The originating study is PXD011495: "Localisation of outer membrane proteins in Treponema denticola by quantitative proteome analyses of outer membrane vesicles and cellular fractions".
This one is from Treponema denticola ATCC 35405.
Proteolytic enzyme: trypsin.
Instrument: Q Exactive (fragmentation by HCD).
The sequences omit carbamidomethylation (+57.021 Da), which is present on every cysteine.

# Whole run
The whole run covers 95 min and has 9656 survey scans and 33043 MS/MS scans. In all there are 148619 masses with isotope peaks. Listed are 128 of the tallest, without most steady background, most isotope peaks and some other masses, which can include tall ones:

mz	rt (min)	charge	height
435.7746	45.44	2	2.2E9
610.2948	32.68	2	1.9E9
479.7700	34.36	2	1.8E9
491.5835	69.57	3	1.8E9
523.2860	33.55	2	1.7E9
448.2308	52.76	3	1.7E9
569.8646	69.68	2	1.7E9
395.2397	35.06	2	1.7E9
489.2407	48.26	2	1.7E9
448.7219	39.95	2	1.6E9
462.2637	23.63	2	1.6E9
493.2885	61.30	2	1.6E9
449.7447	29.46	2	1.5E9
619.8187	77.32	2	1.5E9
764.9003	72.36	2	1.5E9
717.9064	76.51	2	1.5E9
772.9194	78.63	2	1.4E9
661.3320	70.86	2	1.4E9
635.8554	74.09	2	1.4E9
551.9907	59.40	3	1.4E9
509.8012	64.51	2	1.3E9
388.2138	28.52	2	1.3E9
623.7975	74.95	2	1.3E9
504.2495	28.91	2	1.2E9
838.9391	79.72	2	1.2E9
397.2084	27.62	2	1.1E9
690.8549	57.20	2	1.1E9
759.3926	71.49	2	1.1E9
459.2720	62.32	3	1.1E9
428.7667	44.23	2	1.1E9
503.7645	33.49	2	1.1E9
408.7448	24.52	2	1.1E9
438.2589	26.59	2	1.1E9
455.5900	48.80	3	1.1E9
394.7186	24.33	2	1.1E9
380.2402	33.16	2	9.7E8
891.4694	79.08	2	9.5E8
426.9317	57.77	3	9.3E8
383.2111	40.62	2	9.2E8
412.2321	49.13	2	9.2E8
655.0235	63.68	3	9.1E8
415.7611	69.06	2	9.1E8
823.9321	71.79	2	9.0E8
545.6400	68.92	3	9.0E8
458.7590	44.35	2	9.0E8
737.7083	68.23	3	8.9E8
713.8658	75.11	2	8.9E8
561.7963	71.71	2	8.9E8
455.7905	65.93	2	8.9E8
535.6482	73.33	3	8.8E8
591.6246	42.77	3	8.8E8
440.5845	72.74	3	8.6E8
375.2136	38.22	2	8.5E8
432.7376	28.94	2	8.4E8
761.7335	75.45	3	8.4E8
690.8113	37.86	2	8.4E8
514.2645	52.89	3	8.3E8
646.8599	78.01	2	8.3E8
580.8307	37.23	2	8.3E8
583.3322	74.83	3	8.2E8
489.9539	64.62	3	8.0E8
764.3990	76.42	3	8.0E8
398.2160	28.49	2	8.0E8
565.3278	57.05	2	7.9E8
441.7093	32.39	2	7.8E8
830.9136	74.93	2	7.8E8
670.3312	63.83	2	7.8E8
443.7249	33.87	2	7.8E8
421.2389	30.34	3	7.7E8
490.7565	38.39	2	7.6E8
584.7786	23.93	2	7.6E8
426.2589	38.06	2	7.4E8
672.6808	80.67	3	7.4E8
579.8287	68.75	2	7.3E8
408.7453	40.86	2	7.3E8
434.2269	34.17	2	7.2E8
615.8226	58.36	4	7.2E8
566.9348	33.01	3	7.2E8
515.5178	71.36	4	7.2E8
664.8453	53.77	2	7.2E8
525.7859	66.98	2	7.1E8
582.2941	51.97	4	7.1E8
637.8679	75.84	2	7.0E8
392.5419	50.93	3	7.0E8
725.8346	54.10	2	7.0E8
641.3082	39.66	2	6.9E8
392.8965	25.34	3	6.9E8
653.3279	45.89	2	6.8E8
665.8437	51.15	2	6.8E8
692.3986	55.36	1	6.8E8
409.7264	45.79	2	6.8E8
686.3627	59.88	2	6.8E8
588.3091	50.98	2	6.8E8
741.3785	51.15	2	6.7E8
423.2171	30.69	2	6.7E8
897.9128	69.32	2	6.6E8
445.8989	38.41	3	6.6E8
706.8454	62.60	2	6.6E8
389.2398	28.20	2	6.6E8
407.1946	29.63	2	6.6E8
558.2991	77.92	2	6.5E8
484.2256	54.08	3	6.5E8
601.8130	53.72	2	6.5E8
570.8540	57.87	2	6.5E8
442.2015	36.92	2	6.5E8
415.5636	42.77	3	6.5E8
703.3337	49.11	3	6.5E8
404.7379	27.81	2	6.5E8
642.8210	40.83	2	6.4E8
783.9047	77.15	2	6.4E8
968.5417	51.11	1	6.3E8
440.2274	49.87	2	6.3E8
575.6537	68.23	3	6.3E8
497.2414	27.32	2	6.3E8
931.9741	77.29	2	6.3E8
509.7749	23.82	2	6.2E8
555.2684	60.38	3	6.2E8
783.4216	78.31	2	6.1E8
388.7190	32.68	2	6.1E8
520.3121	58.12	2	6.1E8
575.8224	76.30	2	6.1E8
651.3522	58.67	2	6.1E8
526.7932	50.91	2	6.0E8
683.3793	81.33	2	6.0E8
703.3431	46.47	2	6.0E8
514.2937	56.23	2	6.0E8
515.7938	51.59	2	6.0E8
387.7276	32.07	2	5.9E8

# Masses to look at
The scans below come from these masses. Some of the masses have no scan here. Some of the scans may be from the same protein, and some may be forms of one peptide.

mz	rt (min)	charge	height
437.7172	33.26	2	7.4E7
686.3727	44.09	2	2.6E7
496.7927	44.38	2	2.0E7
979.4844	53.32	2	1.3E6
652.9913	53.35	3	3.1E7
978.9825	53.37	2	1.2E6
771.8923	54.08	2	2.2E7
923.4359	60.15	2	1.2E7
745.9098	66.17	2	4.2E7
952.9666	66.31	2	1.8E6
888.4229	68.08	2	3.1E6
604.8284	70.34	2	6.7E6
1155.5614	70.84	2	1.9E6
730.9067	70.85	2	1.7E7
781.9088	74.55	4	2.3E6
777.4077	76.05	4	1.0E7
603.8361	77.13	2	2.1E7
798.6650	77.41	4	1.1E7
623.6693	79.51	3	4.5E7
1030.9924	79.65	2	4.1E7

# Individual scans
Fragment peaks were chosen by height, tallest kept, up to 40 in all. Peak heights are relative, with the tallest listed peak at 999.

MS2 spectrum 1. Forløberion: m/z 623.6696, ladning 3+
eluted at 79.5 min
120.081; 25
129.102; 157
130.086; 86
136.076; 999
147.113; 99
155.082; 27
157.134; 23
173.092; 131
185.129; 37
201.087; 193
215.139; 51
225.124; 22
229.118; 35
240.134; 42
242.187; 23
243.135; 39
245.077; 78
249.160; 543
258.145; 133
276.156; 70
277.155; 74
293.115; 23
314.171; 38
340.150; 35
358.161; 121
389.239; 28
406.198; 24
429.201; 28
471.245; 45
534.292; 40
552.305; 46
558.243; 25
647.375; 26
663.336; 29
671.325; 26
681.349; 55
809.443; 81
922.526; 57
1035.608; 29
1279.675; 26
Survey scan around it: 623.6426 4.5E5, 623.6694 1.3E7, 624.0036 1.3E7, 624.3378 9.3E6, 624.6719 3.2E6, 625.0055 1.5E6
Proposed peptide: YIAELDELLKEYIEK
Reliability: 98%
Competing matches: none
Protein: ABC transporter, substrate-binding protein, putative (TDE_2226, Q73KJ2)
Ions assigned:
y1-H2O 129.102
y1-NH3 130.086
immonium Y 136.076
y1 147.113
int. IA-CO 157.134
int. AE-CO 173.092
int. IA 185.129
int. AE 201.087
int. EL-CO 215.139
int. EL-H2O 225.124
int. LD 229.118
int. LK 242.187
int. EL 243.135
int. DE 245.077
a2 249.160
y2-H2O 258.145
y2 276.156
b2 277.155
int. EY 293.115
int. IAE 314.171
int. ELD-H2O 340.150
int. ELD 358.161
y3 389.239
int. EYI 406.198
int. AELD 429.201
int. LDEL 471.245
y4-H2O 534.292
y4 552.305
y5-H2O 663.336
y5 681.349
y6 809.443
y7 922.526
y8 1035.608
y10 1279.675

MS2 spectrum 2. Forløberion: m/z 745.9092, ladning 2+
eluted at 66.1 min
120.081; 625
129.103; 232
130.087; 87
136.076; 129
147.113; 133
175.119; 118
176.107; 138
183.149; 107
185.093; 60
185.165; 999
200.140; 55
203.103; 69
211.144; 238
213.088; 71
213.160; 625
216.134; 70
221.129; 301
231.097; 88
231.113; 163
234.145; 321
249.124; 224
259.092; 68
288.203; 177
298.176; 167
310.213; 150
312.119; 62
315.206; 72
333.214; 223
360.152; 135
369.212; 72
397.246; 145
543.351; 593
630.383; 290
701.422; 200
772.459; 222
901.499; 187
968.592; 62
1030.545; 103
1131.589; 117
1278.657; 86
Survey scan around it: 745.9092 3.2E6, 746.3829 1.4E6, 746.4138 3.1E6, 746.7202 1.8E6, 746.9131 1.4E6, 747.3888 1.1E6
Proposed peptide: VIFTEEAASPLVSK
Reliability: 99%
Competing matches: none
Protein: ABC transporter, substrate-binding protein, putative (TDE_2226, Q73KJ2)
Ions assigned:
immonium F 120.081
y1-H2O 129.103
y1-NH3 130.087
y1 147.113
int. PL-CO 183.149
int. SP 185.093
a2 185.165
int. TE-CO 203.103
int. PL 211.144
int. TE-H2O 213.088
b2 213.160
y2-H2O 216.134
int. FT-CO 221.129
int. TE 231.097
int. FT-H2O 231.113
y2 234.145
int. FT 249.124
int. EE 259.092
int. SPL 298.176
int. PLV 310.213
y3-H2O 315.206
y3 333.214
int. ASPL 369.212
int. SPLV 397.246
y5 543.351
y6 630.383
y7 701.422
y8 772.459
y9 901.499
y10 1030.545
y11 1131.589
y12 1278.657

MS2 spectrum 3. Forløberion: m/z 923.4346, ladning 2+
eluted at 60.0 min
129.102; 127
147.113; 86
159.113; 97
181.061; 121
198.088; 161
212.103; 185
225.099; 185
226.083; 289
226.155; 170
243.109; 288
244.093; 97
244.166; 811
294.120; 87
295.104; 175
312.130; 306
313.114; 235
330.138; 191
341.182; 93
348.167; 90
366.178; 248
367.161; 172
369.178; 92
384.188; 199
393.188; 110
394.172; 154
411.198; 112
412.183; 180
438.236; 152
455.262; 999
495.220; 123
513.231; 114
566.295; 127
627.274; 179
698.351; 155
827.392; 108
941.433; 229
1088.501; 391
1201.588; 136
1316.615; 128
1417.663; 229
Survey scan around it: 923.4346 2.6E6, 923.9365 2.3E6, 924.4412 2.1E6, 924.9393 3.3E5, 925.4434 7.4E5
Proposed peptide: QNSVTDIFNENEPNPK
Reliability: 99%
Competing matches: none
Protein: ABC transporter, substrate-binding protein, putative (TDE_2226, Q73KJ2)
Ions assigned:
y1-H2O 129.102
y1 147.113
int. PN 212.103
b2-H2O 225.099
b2-NH3 226.083
y2-H2O 226.155
b2 243.109
int. NE 244.093
y2 244.166
b3-H2O 312.130
b3-NH3 313.114
b3 330.138
y3-NH3 341.182
b4-H2O 411.198
b4-NH3 412.183
y4-NH3 438.236
y4 455.262
b5-NH3 513.231
y5-H2O 566.295
b6-H2O 627.274
y6 698.351
y7 827.392
y8 941.433
y9 1088.501
y10 1201.588
y11 1316.615
y12 1417.663

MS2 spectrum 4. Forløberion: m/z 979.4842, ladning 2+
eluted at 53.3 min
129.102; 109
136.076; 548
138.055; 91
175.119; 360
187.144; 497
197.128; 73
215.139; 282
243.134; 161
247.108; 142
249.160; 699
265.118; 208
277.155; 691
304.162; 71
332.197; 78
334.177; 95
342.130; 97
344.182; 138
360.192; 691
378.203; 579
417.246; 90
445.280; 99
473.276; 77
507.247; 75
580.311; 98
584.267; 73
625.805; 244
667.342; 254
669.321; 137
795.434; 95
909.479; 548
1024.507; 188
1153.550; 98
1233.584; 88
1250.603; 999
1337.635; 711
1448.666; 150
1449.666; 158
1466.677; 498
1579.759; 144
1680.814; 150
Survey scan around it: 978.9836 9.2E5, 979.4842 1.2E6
Proposed peptide: IYTIESPEDNKSYLER as its M+1 isotope
Reliability: 99%
Competing matches: none
Protein: ABC transporter, substrate-binding protein, putative (TDE_2226, Q73KJ2)
Ions assigned:
immonium Y 136.076
y1 175.119
int. TI-CO 187.144
int. TI-H2O 197.128
int. TI 215.139
int. IE 243.134
int. YT-H2O 247.108
a2 249.160
int. YT 265.118
b2 277.155
y2 304.162
int. PED 342.130
int. TIE 344.182
b3-H2O 360.192
b3 378.203
y3 417.246
b4-H2O 473.276
int. YTIE 507.247
y4 580.311
int. PEDNK 584.267
y10^2 625.805
y5 667.342
y11^2 669.321
y6 795.434
y7 909.479
y8 1024.507
y9 1153.550
y10-NH3 1233.584
y10 1250.603
y11 1337.635
y12-H2O 1448.666
y12-H2O isotope 1449.666
y12 1466.677
y13 1579.759
y14 1680.814

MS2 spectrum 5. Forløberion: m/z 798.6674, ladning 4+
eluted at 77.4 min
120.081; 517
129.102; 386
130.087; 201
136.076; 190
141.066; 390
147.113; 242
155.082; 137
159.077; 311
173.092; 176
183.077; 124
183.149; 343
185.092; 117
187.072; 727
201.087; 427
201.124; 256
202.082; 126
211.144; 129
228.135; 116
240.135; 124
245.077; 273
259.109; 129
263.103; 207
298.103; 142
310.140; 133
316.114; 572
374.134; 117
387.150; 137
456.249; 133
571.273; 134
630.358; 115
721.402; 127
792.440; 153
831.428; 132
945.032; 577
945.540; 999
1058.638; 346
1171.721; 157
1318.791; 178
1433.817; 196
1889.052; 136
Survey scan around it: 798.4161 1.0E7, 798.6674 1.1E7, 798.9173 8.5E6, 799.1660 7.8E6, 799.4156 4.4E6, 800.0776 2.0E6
Proposed peptide: ADEAEFDLNSPIPTEKDFIIGVRPEFIK as its M+1 isotope
Reliability: 90%
Competing matches: none
Protein: ABC transporter, ATP-binding protein (TDE_0182, Q73RA9)
Ions assigned:
immonium F 120.081
y1-H2O 129.102
y1-NH3 130.087
y1 147.113
a2 159.077
int. EA-CO 173.092
int. EA-H2O 183.077
int. PI-CO 183.149
int. SP 185.092
b2 187.072
int. EA 201.087
int. NS 202.082
int. PI 211.144
int. LN 228.135
int. DE 245.077
int. FD 263.103
b3-H2O 298.103
b3 316.114
b4 387.150
int. PTEK 456.249
int. PTEKD 571.273
y16^3 630.358
y16^2 945.032
y16^2 isotope 945.540
y9 1058.638
y10 1171.721
y11 1318.791
y12 1433.817
y16 1889.052

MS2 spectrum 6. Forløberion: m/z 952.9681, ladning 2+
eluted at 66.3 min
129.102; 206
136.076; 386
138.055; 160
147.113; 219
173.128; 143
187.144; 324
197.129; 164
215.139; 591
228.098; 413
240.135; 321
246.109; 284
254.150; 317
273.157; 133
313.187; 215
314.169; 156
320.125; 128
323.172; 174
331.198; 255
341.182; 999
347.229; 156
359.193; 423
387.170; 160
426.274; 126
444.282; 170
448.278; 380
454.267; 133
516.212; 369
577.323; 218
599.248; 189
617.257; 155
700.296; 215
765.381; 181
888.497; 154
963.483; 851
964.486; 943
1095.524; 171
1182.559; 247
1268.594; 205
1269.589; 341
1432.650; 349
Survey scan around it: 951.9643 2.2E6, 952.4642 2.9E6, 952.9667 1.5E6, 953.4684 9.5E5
Proposed peptide: LTGSIYSSMPTGMETTVK as its M+2 isotope
Reliability: 99%
Competing matches: none
Protein: ABC transporter, ATP-binding protein (TDE_0182, Q73RA9)
Ions assigned:
y1-H2O 129.102
immonium Y 136.076
y1 147.113
a2 187.144
b2-H2O 197.129
b2 215.139
int. TGS-H2O 228.098
int. TGS 246.109
b3-H2O 254.150
a4 331.198
b4-H2O 341.182
y3 347.229
b4 359.193
int. MPTG 387.170
y4 448.278
b5-H2O 454.267
int. PTGME 516.212
y5 577.323
int. PTGMET 617.257
y7 765.381
y9 963.483
y9 isotope 964.486
y12 1268.594
y12 isotope 1269.589

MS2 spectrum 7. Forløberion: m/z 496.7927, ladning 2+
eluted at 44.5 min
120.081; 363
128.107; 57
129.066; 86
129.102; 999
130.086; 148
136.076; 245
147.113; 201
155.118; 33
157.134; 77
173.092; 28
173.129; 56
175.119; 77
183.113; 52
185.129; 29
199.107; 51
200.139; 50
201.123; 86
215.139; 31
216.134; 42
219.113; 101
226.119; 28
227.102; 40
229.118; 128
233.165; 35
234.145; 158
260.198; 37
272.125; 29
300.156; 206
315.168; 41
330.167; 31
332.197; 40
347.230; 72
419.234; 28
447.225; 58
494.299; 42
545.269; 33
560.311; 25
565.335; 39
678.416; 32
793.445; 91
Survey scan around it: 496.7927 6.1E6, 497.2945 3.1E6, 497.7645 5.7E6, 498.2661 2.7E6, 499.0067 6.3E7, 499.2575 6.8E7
Proposed peptide: AKDLAFLSK
Reliability: 99%
Competing matches: none
Protein: ABC transporter, substrate-binding protein, putative (TDE_2226, Q73KJ2)
Ions assigned:
immonium F 120.081
y1-H2O 129.102
y1-NH3 130.086
y1 147.113
b2-NH3 183.113
b2 200.139
y2-H2O 216.134
y2 234.145
int. DLA 300.156
b3 315.168
int. LAF 332.197
y3 347.230
int. DLAF 447.225
y4 494.299
y5 565.335
y6 678.416
y7 793.445

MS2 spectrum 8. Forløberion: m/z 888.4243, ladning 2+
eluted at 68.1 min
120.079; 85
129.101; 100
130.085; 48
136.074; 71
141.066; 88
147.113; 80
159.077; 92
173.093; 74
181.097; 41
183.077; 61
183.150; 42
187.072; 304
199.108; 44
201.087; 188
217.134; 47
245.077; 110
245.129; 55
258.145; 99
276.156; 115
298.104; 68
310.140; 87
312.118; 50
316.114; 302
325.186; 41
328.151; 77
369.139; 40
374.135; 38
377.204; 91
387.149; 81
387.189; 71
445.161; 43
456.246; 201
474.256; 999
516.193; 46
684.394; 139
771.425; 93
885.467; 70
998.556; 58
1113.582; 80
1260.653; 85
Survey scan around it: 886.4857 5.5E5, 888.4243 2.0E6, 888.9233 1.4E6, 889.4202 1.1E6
Proposed peptide: ADEAEFDLNSPIPTEK
Reliability: 99%
Competing matches: none
Protein: ABC transporter, ATP-binding protein (TDE_0182, Q73RA9)
Ions assigned:
immonium F 120.079
y1-NH3 130.085
y1 147.113
a2 159.077
int. EA-CO 173.093
int. PT-H2O 181.097
int. EA-H2O 183.077
b2 187.072
int. PT 199.108
int. EA 201.087
int. DE 245.077
y2-H2O 258.145
y2 276.156
b3-H2O 298.104
int. PTE-H2O 310.140
b3 316.114
int. PTE 328.151
b4-H2O 369.139
y3 377.204
b4 387.149
int. DEAE 445.161
y4-H2O 456.246
y4 474.256
b5 516.193
y6 684.394
y7 771.425
y8 885.467
y9 998.556
y10 1113.582
y11 1260.653

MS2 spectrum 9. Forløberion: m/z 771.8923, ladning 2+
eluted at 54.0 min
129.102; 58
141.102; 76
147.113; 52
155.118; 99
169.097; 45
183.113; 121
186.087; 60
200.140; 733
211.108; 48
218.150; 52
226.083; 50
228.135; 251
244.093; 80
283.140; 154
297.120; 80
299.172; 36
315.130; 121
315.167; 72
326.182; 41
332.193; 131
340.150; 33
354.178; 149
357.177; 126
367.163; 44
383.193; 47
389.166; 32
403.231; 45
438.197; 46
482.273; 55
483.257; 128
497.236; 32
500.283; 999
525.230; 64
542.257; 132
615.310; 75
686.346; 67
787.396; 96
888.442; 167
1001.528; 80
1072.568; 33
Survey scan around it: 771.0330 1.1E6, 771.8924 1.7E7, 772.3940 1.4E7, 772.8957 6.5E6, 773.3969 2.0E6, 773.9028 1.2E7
Proposed peptide: NIENALTTADPANAK
Reliability: 99%
Competing matches: none
Protein: ABC transporter, substrate-binding protein, putative (TDE_2226, Q73KJ2)
Ions assigned:
y1-H2O 129.102
int. PA-CO 141.102
y1 147.113
int. PA 169.097
int. NA 186.087
a2 200.140
b2-NH3 211.108
y2 218.150
int. EN-H2O 226.083
b2 228.135
int. EN 244.093
int. PAN 283.140
int. ENA-H2O 297.120
int. NAL 299.172
int. ENA 315.130
y3-NH3 315.167
y3 332.193
b3-NH3 340.150
int. PANA 354.178
b3 357.177
int. TTAD 389.166
y4 403.231
y5-NH3 483.257
y5 500.283
b5-NH3 525.230
b5 542.257
y6 615.310
y7 686.346
y8 787.396
y9 888.442
y10 1001.528
y11 1072.568

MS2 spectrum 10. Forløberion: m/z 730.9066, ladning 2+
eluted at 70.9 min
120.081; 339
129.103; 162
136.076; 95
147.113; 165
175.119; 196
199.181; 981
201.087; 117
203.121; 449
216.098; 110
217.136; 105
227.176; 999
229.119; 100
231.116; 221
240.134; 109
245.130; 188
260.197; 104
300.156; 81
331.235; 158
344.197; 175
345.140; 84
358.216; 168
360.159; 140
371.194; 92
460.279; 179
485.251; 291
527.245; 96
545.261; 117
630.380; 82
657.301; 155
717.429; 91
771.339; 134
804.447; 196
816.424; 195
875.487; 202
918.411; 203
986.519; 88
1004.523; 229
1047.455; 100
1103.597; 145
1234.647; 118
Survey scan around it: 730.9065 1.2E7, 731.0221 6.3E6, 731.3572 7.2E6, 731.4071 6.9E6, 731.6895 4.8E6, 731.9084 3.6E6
Proposed peptide: LIMVEASSGIEAIK
Reliability: 99%
Competing matches: none
Protein: ABC transporter, substrate-binding protein, putative (TDE_2226, Q73KJ2)
Ions assigned:
y1-H2O 129.103
y1 147.113
a2 199.181
int. EA 201.087
int. MV-CO 203.121
int. IM-CO 217.136
b2 227.176
int. VE 229.119
int. MV 231.116
int. IM 245.130
y2 260.197
int. VEA 300.156
y3 331.235
b3 358.216
int. MVE 360.159
int. GIEA 371.194
y4 460.279
y6 630.380
y8 804.447
y9 875.487
y10-H2O 986.519
y10 1004.523
y11 1103.597
y12 1234.647
Looks chimeric with: TNEKPFVVASAEFNGDFYR [z=3] - y1 175.119, b2 216.098, b3 345.140, y3 485.251, y5 657.301, y6 771.339, b7 816.424, y7 918.411, y8 1047.455

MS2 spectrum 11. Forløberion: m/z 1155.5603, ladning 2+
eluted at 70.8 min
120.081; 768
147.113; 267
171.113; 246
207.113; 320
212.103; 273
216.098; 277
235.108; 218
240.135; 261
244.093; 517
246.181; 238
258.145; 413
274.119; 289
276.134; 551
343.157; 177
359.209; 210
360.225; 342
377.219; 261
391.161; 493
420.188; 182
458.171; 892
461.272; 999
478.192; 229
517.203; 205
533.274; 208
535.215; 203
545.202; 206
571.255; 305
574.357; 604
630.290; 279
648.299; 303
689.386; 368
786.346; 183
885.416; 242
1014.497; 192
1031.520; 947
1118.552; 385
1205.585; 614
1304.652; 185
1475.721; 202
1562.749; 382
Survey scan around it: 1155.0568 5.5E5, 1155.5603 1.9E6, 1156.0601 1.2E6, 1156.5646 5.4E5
Proposed peptide: none found

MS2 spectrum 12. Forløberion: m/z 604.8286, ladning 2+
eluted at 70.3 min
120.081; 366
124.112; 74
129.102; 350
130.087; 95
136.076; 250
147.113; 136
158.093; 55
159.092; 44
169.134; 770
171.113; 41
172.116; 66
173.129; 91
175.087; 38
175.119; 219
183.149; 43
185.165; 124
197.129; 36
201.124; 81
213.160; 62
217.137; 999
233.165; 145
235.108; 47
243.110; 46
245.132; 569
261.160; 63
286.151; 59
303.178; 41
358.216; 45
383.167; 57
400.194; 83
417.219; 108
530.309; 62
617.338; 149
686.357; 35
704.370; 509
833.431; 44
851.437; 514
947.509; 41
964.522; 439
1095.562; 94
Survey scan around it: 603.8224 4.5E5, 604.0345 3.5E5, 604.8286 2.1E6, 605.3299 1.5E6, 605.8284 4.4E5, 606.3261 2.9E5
Proposed peptide: IMLFSSLNQR
Reliability: 99%
Competing matches: none
Protein: ABC transporter, ATP-binding protein (TDE_0182, Q73RA9)
Ions assigned:
immonium F 120.081
y1-NH3 158.093
int. SL-CO 173.129
y1 175.119
int. SL 201.124
a2 217.137
int. LF-CO 233.165
int. FS 235.108
int. NQ 243.110
b2 245.132
int. LF 261.160
y2-NH3 286.151
y2 303.178
b3 358.216
y3-NH3 400.194
y3 417.219
y4 530.309
y5 617.338
y6-H2O 686.357
y6 704.370
y7-H2O 833.431
y7 851.437
y8 964.522
y9 1095.562

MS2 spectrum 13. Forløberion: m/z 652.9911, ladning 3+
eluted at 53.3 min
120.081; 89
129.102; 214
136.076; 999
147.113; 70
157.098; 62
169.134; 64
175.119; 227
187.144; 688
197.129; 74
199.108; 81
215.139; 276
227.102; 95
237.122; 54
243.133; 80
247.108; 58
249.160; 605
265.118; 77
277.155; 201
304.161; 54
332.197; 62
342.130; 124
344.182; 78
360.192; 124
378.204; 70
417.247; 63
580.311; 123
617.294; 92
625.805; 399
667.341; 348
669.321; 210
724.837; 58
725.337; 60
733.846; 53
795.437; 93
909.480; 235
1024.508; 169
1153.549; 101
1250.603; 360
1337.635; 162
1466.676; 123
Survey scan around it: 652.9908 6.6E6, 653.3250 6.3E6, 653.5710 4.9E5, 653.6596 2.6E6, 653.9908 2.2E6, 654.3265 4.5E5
Proposed peptide: IYTIESPEDNKSYLER
Reliability: 99%
Competing matches: none
Protein: ABC transporter, substrate-binding protein, putative (TDE_2226, Q73KJ2)
Ions assigned:
immonium Y 136.076
y1 175.119
int. TI-CO 187.144
int. TI-H2O 197.129
int. PE-CO 199.108
int. TI 215.139
int. PE 227.102
int. YT-CO 237.122
int. IE 243.133
int. YT-H2O 247.108
a2 249.160
int. YT 265.118
b2 277.155
y2 304.161
int. PED 342.130
int. TIE 344.182
b3-H2O 360.192
b3 378.204
y3 417.247
y4 580.311
y10-NH3^2 617.294
y10^2 625.805
y5 667.341
y11^2 669.321
y12-H2O^2 724.837
y12-H2O^2 isotope 725.337
y12^2 733.846
y6 795.437
y7 909.480
y8 1024.508
y9 1153.549
y10 1250.603
y11 1337.635
y12 1466.676

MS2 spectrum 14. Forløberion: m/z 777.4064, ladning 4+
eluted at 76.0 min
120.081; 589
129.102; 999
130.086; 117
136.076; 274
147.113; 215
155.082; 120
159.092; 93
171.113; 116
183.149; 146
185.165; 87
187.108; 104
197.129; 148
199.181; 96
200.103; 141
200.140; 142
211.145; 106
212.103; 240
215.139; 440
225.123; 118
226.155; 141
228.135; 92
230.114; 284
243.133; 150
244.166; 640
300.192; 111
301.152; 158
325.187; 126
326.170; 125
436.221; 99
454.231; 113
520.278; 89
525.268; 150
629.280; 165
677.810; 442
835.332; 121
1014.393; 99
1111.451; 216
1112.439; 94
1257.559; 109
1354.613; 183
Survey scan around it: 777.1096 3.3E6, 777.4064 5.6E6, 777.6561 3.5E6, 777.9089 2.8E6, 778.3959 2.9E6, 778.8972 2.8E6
Proposed peptide: ELTQAVAGDKVNISVIIPPGMEAHDFEPK as its M+1 isotope
Reliability: 90%
Competing matches: none
Protein: ABC transporter, substrate-binding protein, putative (TDE_2226, Q73KJ2)
Ions assigned:
immonium F 120.081
y1-H2O 129.102
y1-NH3 130.086
y1 147.113
int. PG 155.082
int. AV 171.113
int. IP-CO 183.149
y3^2 187.108
int. QA 200.103
int. NI-CO 200.140
int. IP 211.145
int. TQ-H2O 212.103
a2 215.139
b2-H2O 225.123
y2-H2O 226.155
int. NI 228.135
int. TQ 230.114
b2 243.133
y2 244.166
int. ISV 300.192
int. TQA 301.152
b3-H2O 326.170
b4-H2O 454.231
y4 520.278
b5-H2O 525.268
y11^2 629.280
y12^2 677.810
y11 1257.559
y12 1354.613

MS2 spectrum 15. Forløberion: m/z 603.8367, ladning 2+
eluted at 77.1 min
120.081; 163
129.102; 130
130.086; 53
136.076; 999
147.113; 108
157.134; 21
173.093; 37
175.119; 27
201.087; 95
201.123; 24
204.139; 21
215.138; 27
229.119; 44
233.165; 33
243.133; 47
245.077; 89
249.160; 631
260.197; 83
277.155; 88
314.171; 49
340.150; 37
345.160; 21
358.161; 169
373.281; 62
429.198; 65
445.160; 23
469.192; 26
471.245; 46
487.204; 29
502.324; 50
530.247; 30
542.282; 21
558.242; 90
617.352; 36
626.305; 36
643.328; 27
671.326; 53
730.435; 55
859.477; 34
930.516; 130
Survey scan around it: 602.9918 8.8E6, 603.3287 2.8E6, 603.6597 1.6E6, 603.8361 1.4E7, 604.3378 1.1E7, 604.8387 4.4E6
Relative to scan 1, this peptide measures about 662.33 Da lighter. Recurring here: that scan's b2 and y1. Moved by the same mass: that scan's y7 to 260.197 (y2 here), y8 to 373.281 (y3 here), y10 to 617.352 (y5 here).
Proposed peptide: YIAELDELLK
Reliability: 99%
Competing matches: none
Protein: ABC transporter, substrate-binding protein, putative (TDE_2226, Q73KJ2)
Ions assigned:
y1-H2O 129.102
y1-NH3 130.086
immonium Y 136.076
y1 147.113
int. AE-CO 173.093
int. AE 201.087
int. LD-CO 201.123
int. EL-CO 215.138
int. LD 229.119
int. EL 243.133
int. DE 245.077
a2 249.160
y2 260.197
b2 277.155
int. IAE 314.171
int. ELD-H2O 340.150
int. ELD 358.161
y3 373.281
int. AELD 429.198
int. LDEL 471.245
int. ELDE 487.204
y4 502.324
y5 617.352
y6 730.435
y7 859.477
y8 930.516

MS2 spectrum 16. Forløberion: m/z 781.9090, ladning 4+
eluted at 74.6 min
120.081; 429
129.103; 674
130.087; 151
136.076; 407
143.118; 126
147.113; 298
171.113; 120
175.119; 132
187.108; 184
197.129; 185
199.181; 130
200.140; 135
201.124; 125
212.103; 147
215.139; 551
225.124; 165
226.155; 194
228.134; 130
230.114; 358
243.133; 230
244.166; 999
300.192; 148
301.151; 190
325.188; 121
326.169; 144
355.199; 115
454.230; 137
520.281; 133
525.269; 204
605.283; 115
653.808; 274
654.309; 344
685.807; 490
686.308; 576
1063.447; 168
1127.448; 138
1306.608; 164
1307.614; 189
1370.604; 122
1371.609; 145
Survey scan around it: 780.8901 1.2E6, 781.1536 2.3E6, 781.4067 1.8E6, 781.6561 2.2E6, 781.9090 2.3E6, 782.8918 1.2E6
Proposed peptide: ELTQAVAGDKVNISVIIPPGM[Oxidation]EAHDFEPK as its M+3 isotope
Reliability: 50%
Competing matches: ELTQAVAGDKVNISVIIPP[Oxidation]GMEAHDFEPK as its M+3 isotope (5%); something else (45%)
Protein: ABC transporter, substrate-binding protein, putative (TDE_2226, Q73KJ2), if the peptide is right
Ions assigned (top candidate):
immonium F 120.081
y1-H2O 129.103
y1-NH3 130.087
int. AV-CO 143.118
y1 147.113
int. AV 171.113
y3^2 187.108
int. NI-CO 200.140
int. IS 201.124
int. TQ-H2O 212.103
a2 215.139
b2-H2O 225.124
y2-H2O 226.155
int. NI 228.134
int. TQ 230.114
b2 243.133
y2 244.166
int. ISV 300.192
int. TQA 301.151
b3-H2O 326.169
y3-H2O 355.199
b4-H2O 454.230
y4 520.281
b5-H2O 525.269
y12-CH4SO^2 653.808
y12-CH4SO^2 isotope 654.309
y12^2 685.807
y12^2 isotope 686.308
y12-CH4SO 1306.608
y12-CH4SO isotope 1307.614
y12 1370.604
y12 isotope 1371.609

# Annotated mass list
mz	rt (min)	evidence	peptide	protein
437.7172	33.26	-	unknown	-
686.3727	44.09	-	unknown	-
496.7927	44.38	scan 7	AKDLAFLSK	ABC transporter, substrate-binding protein, putative (Q73KJ2)
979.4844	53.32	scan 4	IYTIESPEDNKSYLER as its M+1 isotope	ABC transporter, substrate-binding protein, putative (Q73KJ2)
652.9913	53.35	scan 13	IYTIESPEDNKSYLER	ABC transporter, substrate-binding protein, putative (Q73KJ2)
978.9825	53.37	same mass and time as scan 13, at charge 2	IYTIESPEDNKSYLER	ABC transporter, substrate-binding protein, putative (Q73KJ2)
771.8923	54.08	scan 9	NIENALTTADPANAK	ABC transporter, substrate-binding protein, putative (Q73KJ2)
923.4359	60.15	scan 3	QNSVTDIFNENEPNPK	ABC transporter, substrate-binding protein, putative (Q73KJ2)
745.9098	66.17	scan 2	VIFTEEAASPLVSK	ABC transporter, substrate-binding protein, putative (Q73KJ2)
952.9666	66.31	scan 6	LTGSIYSSMPTGMETTVK as its M+2 isotope	ABC transporter, ATP-binding protein (Q73RA9)
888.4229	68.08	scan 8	ADEAEFDLNSPIPTEK	ABC transporter, ATP-binding protein (Q73RA9)
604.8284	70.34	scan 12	IMLFSSLNQR	ABC transporter, ATP-binding protein (Q73RA9)
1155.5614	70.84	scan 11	unknown	-
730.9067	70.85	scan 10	LIMVEASSGIEAIK	ABC transporter, substrate-binding protein, putative (Q73KJ2)
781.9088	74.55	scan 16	ELTQAVAGDKVNISVIIPPGM[Oxidation]EAHDFEPK as its M+3 isotope (uncertain)	ABC transporter, substrate-binding protein, putative (Q73KJ2), if the peptide is right
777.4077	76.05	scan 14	ELTQAVAGDKVNISVIIPPGMEAHDFEPK as its M+1 isotope	ABC transporter, substrate-binding protein, putative (Q73KJ2)
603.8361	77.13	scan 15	YIAELDELLK	ABC transporter, substrate-binding protein, putative (Q73KJ2)
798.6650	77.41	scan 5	ADEAEFDLNSPIPTEKDFIIGVRPEFIK as its M+1 isotope	ABC transporter, ATP-binding protein (Q73RA9)
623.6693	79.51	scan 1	YIAELDELLKEYIEK	ABC transporter, substrate-binding protein, putative (Q73KJ2)
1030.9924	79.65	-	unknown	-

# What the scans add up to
- Scans 1, 2, 3, 4, 7, 9, 10, 13, 14 and 15: 9 peptides of ABC transporter, substrate-binding protein, putative (TDE_2226, Q73KJ2). These scans cover residues 44-81, 108-121, 174-188, 197-211, 238-253, 269-282 and 295-310 of its 323 residues. Scan 16 may belong here too.
- Scans 5, 6, 8 and 12: 4 peptides of ABC transporter, ATP-binding protein (TDE_0182, Q73RA9). These scans cover residues 447-474, 481-498 and 531-540 of its 549 residues.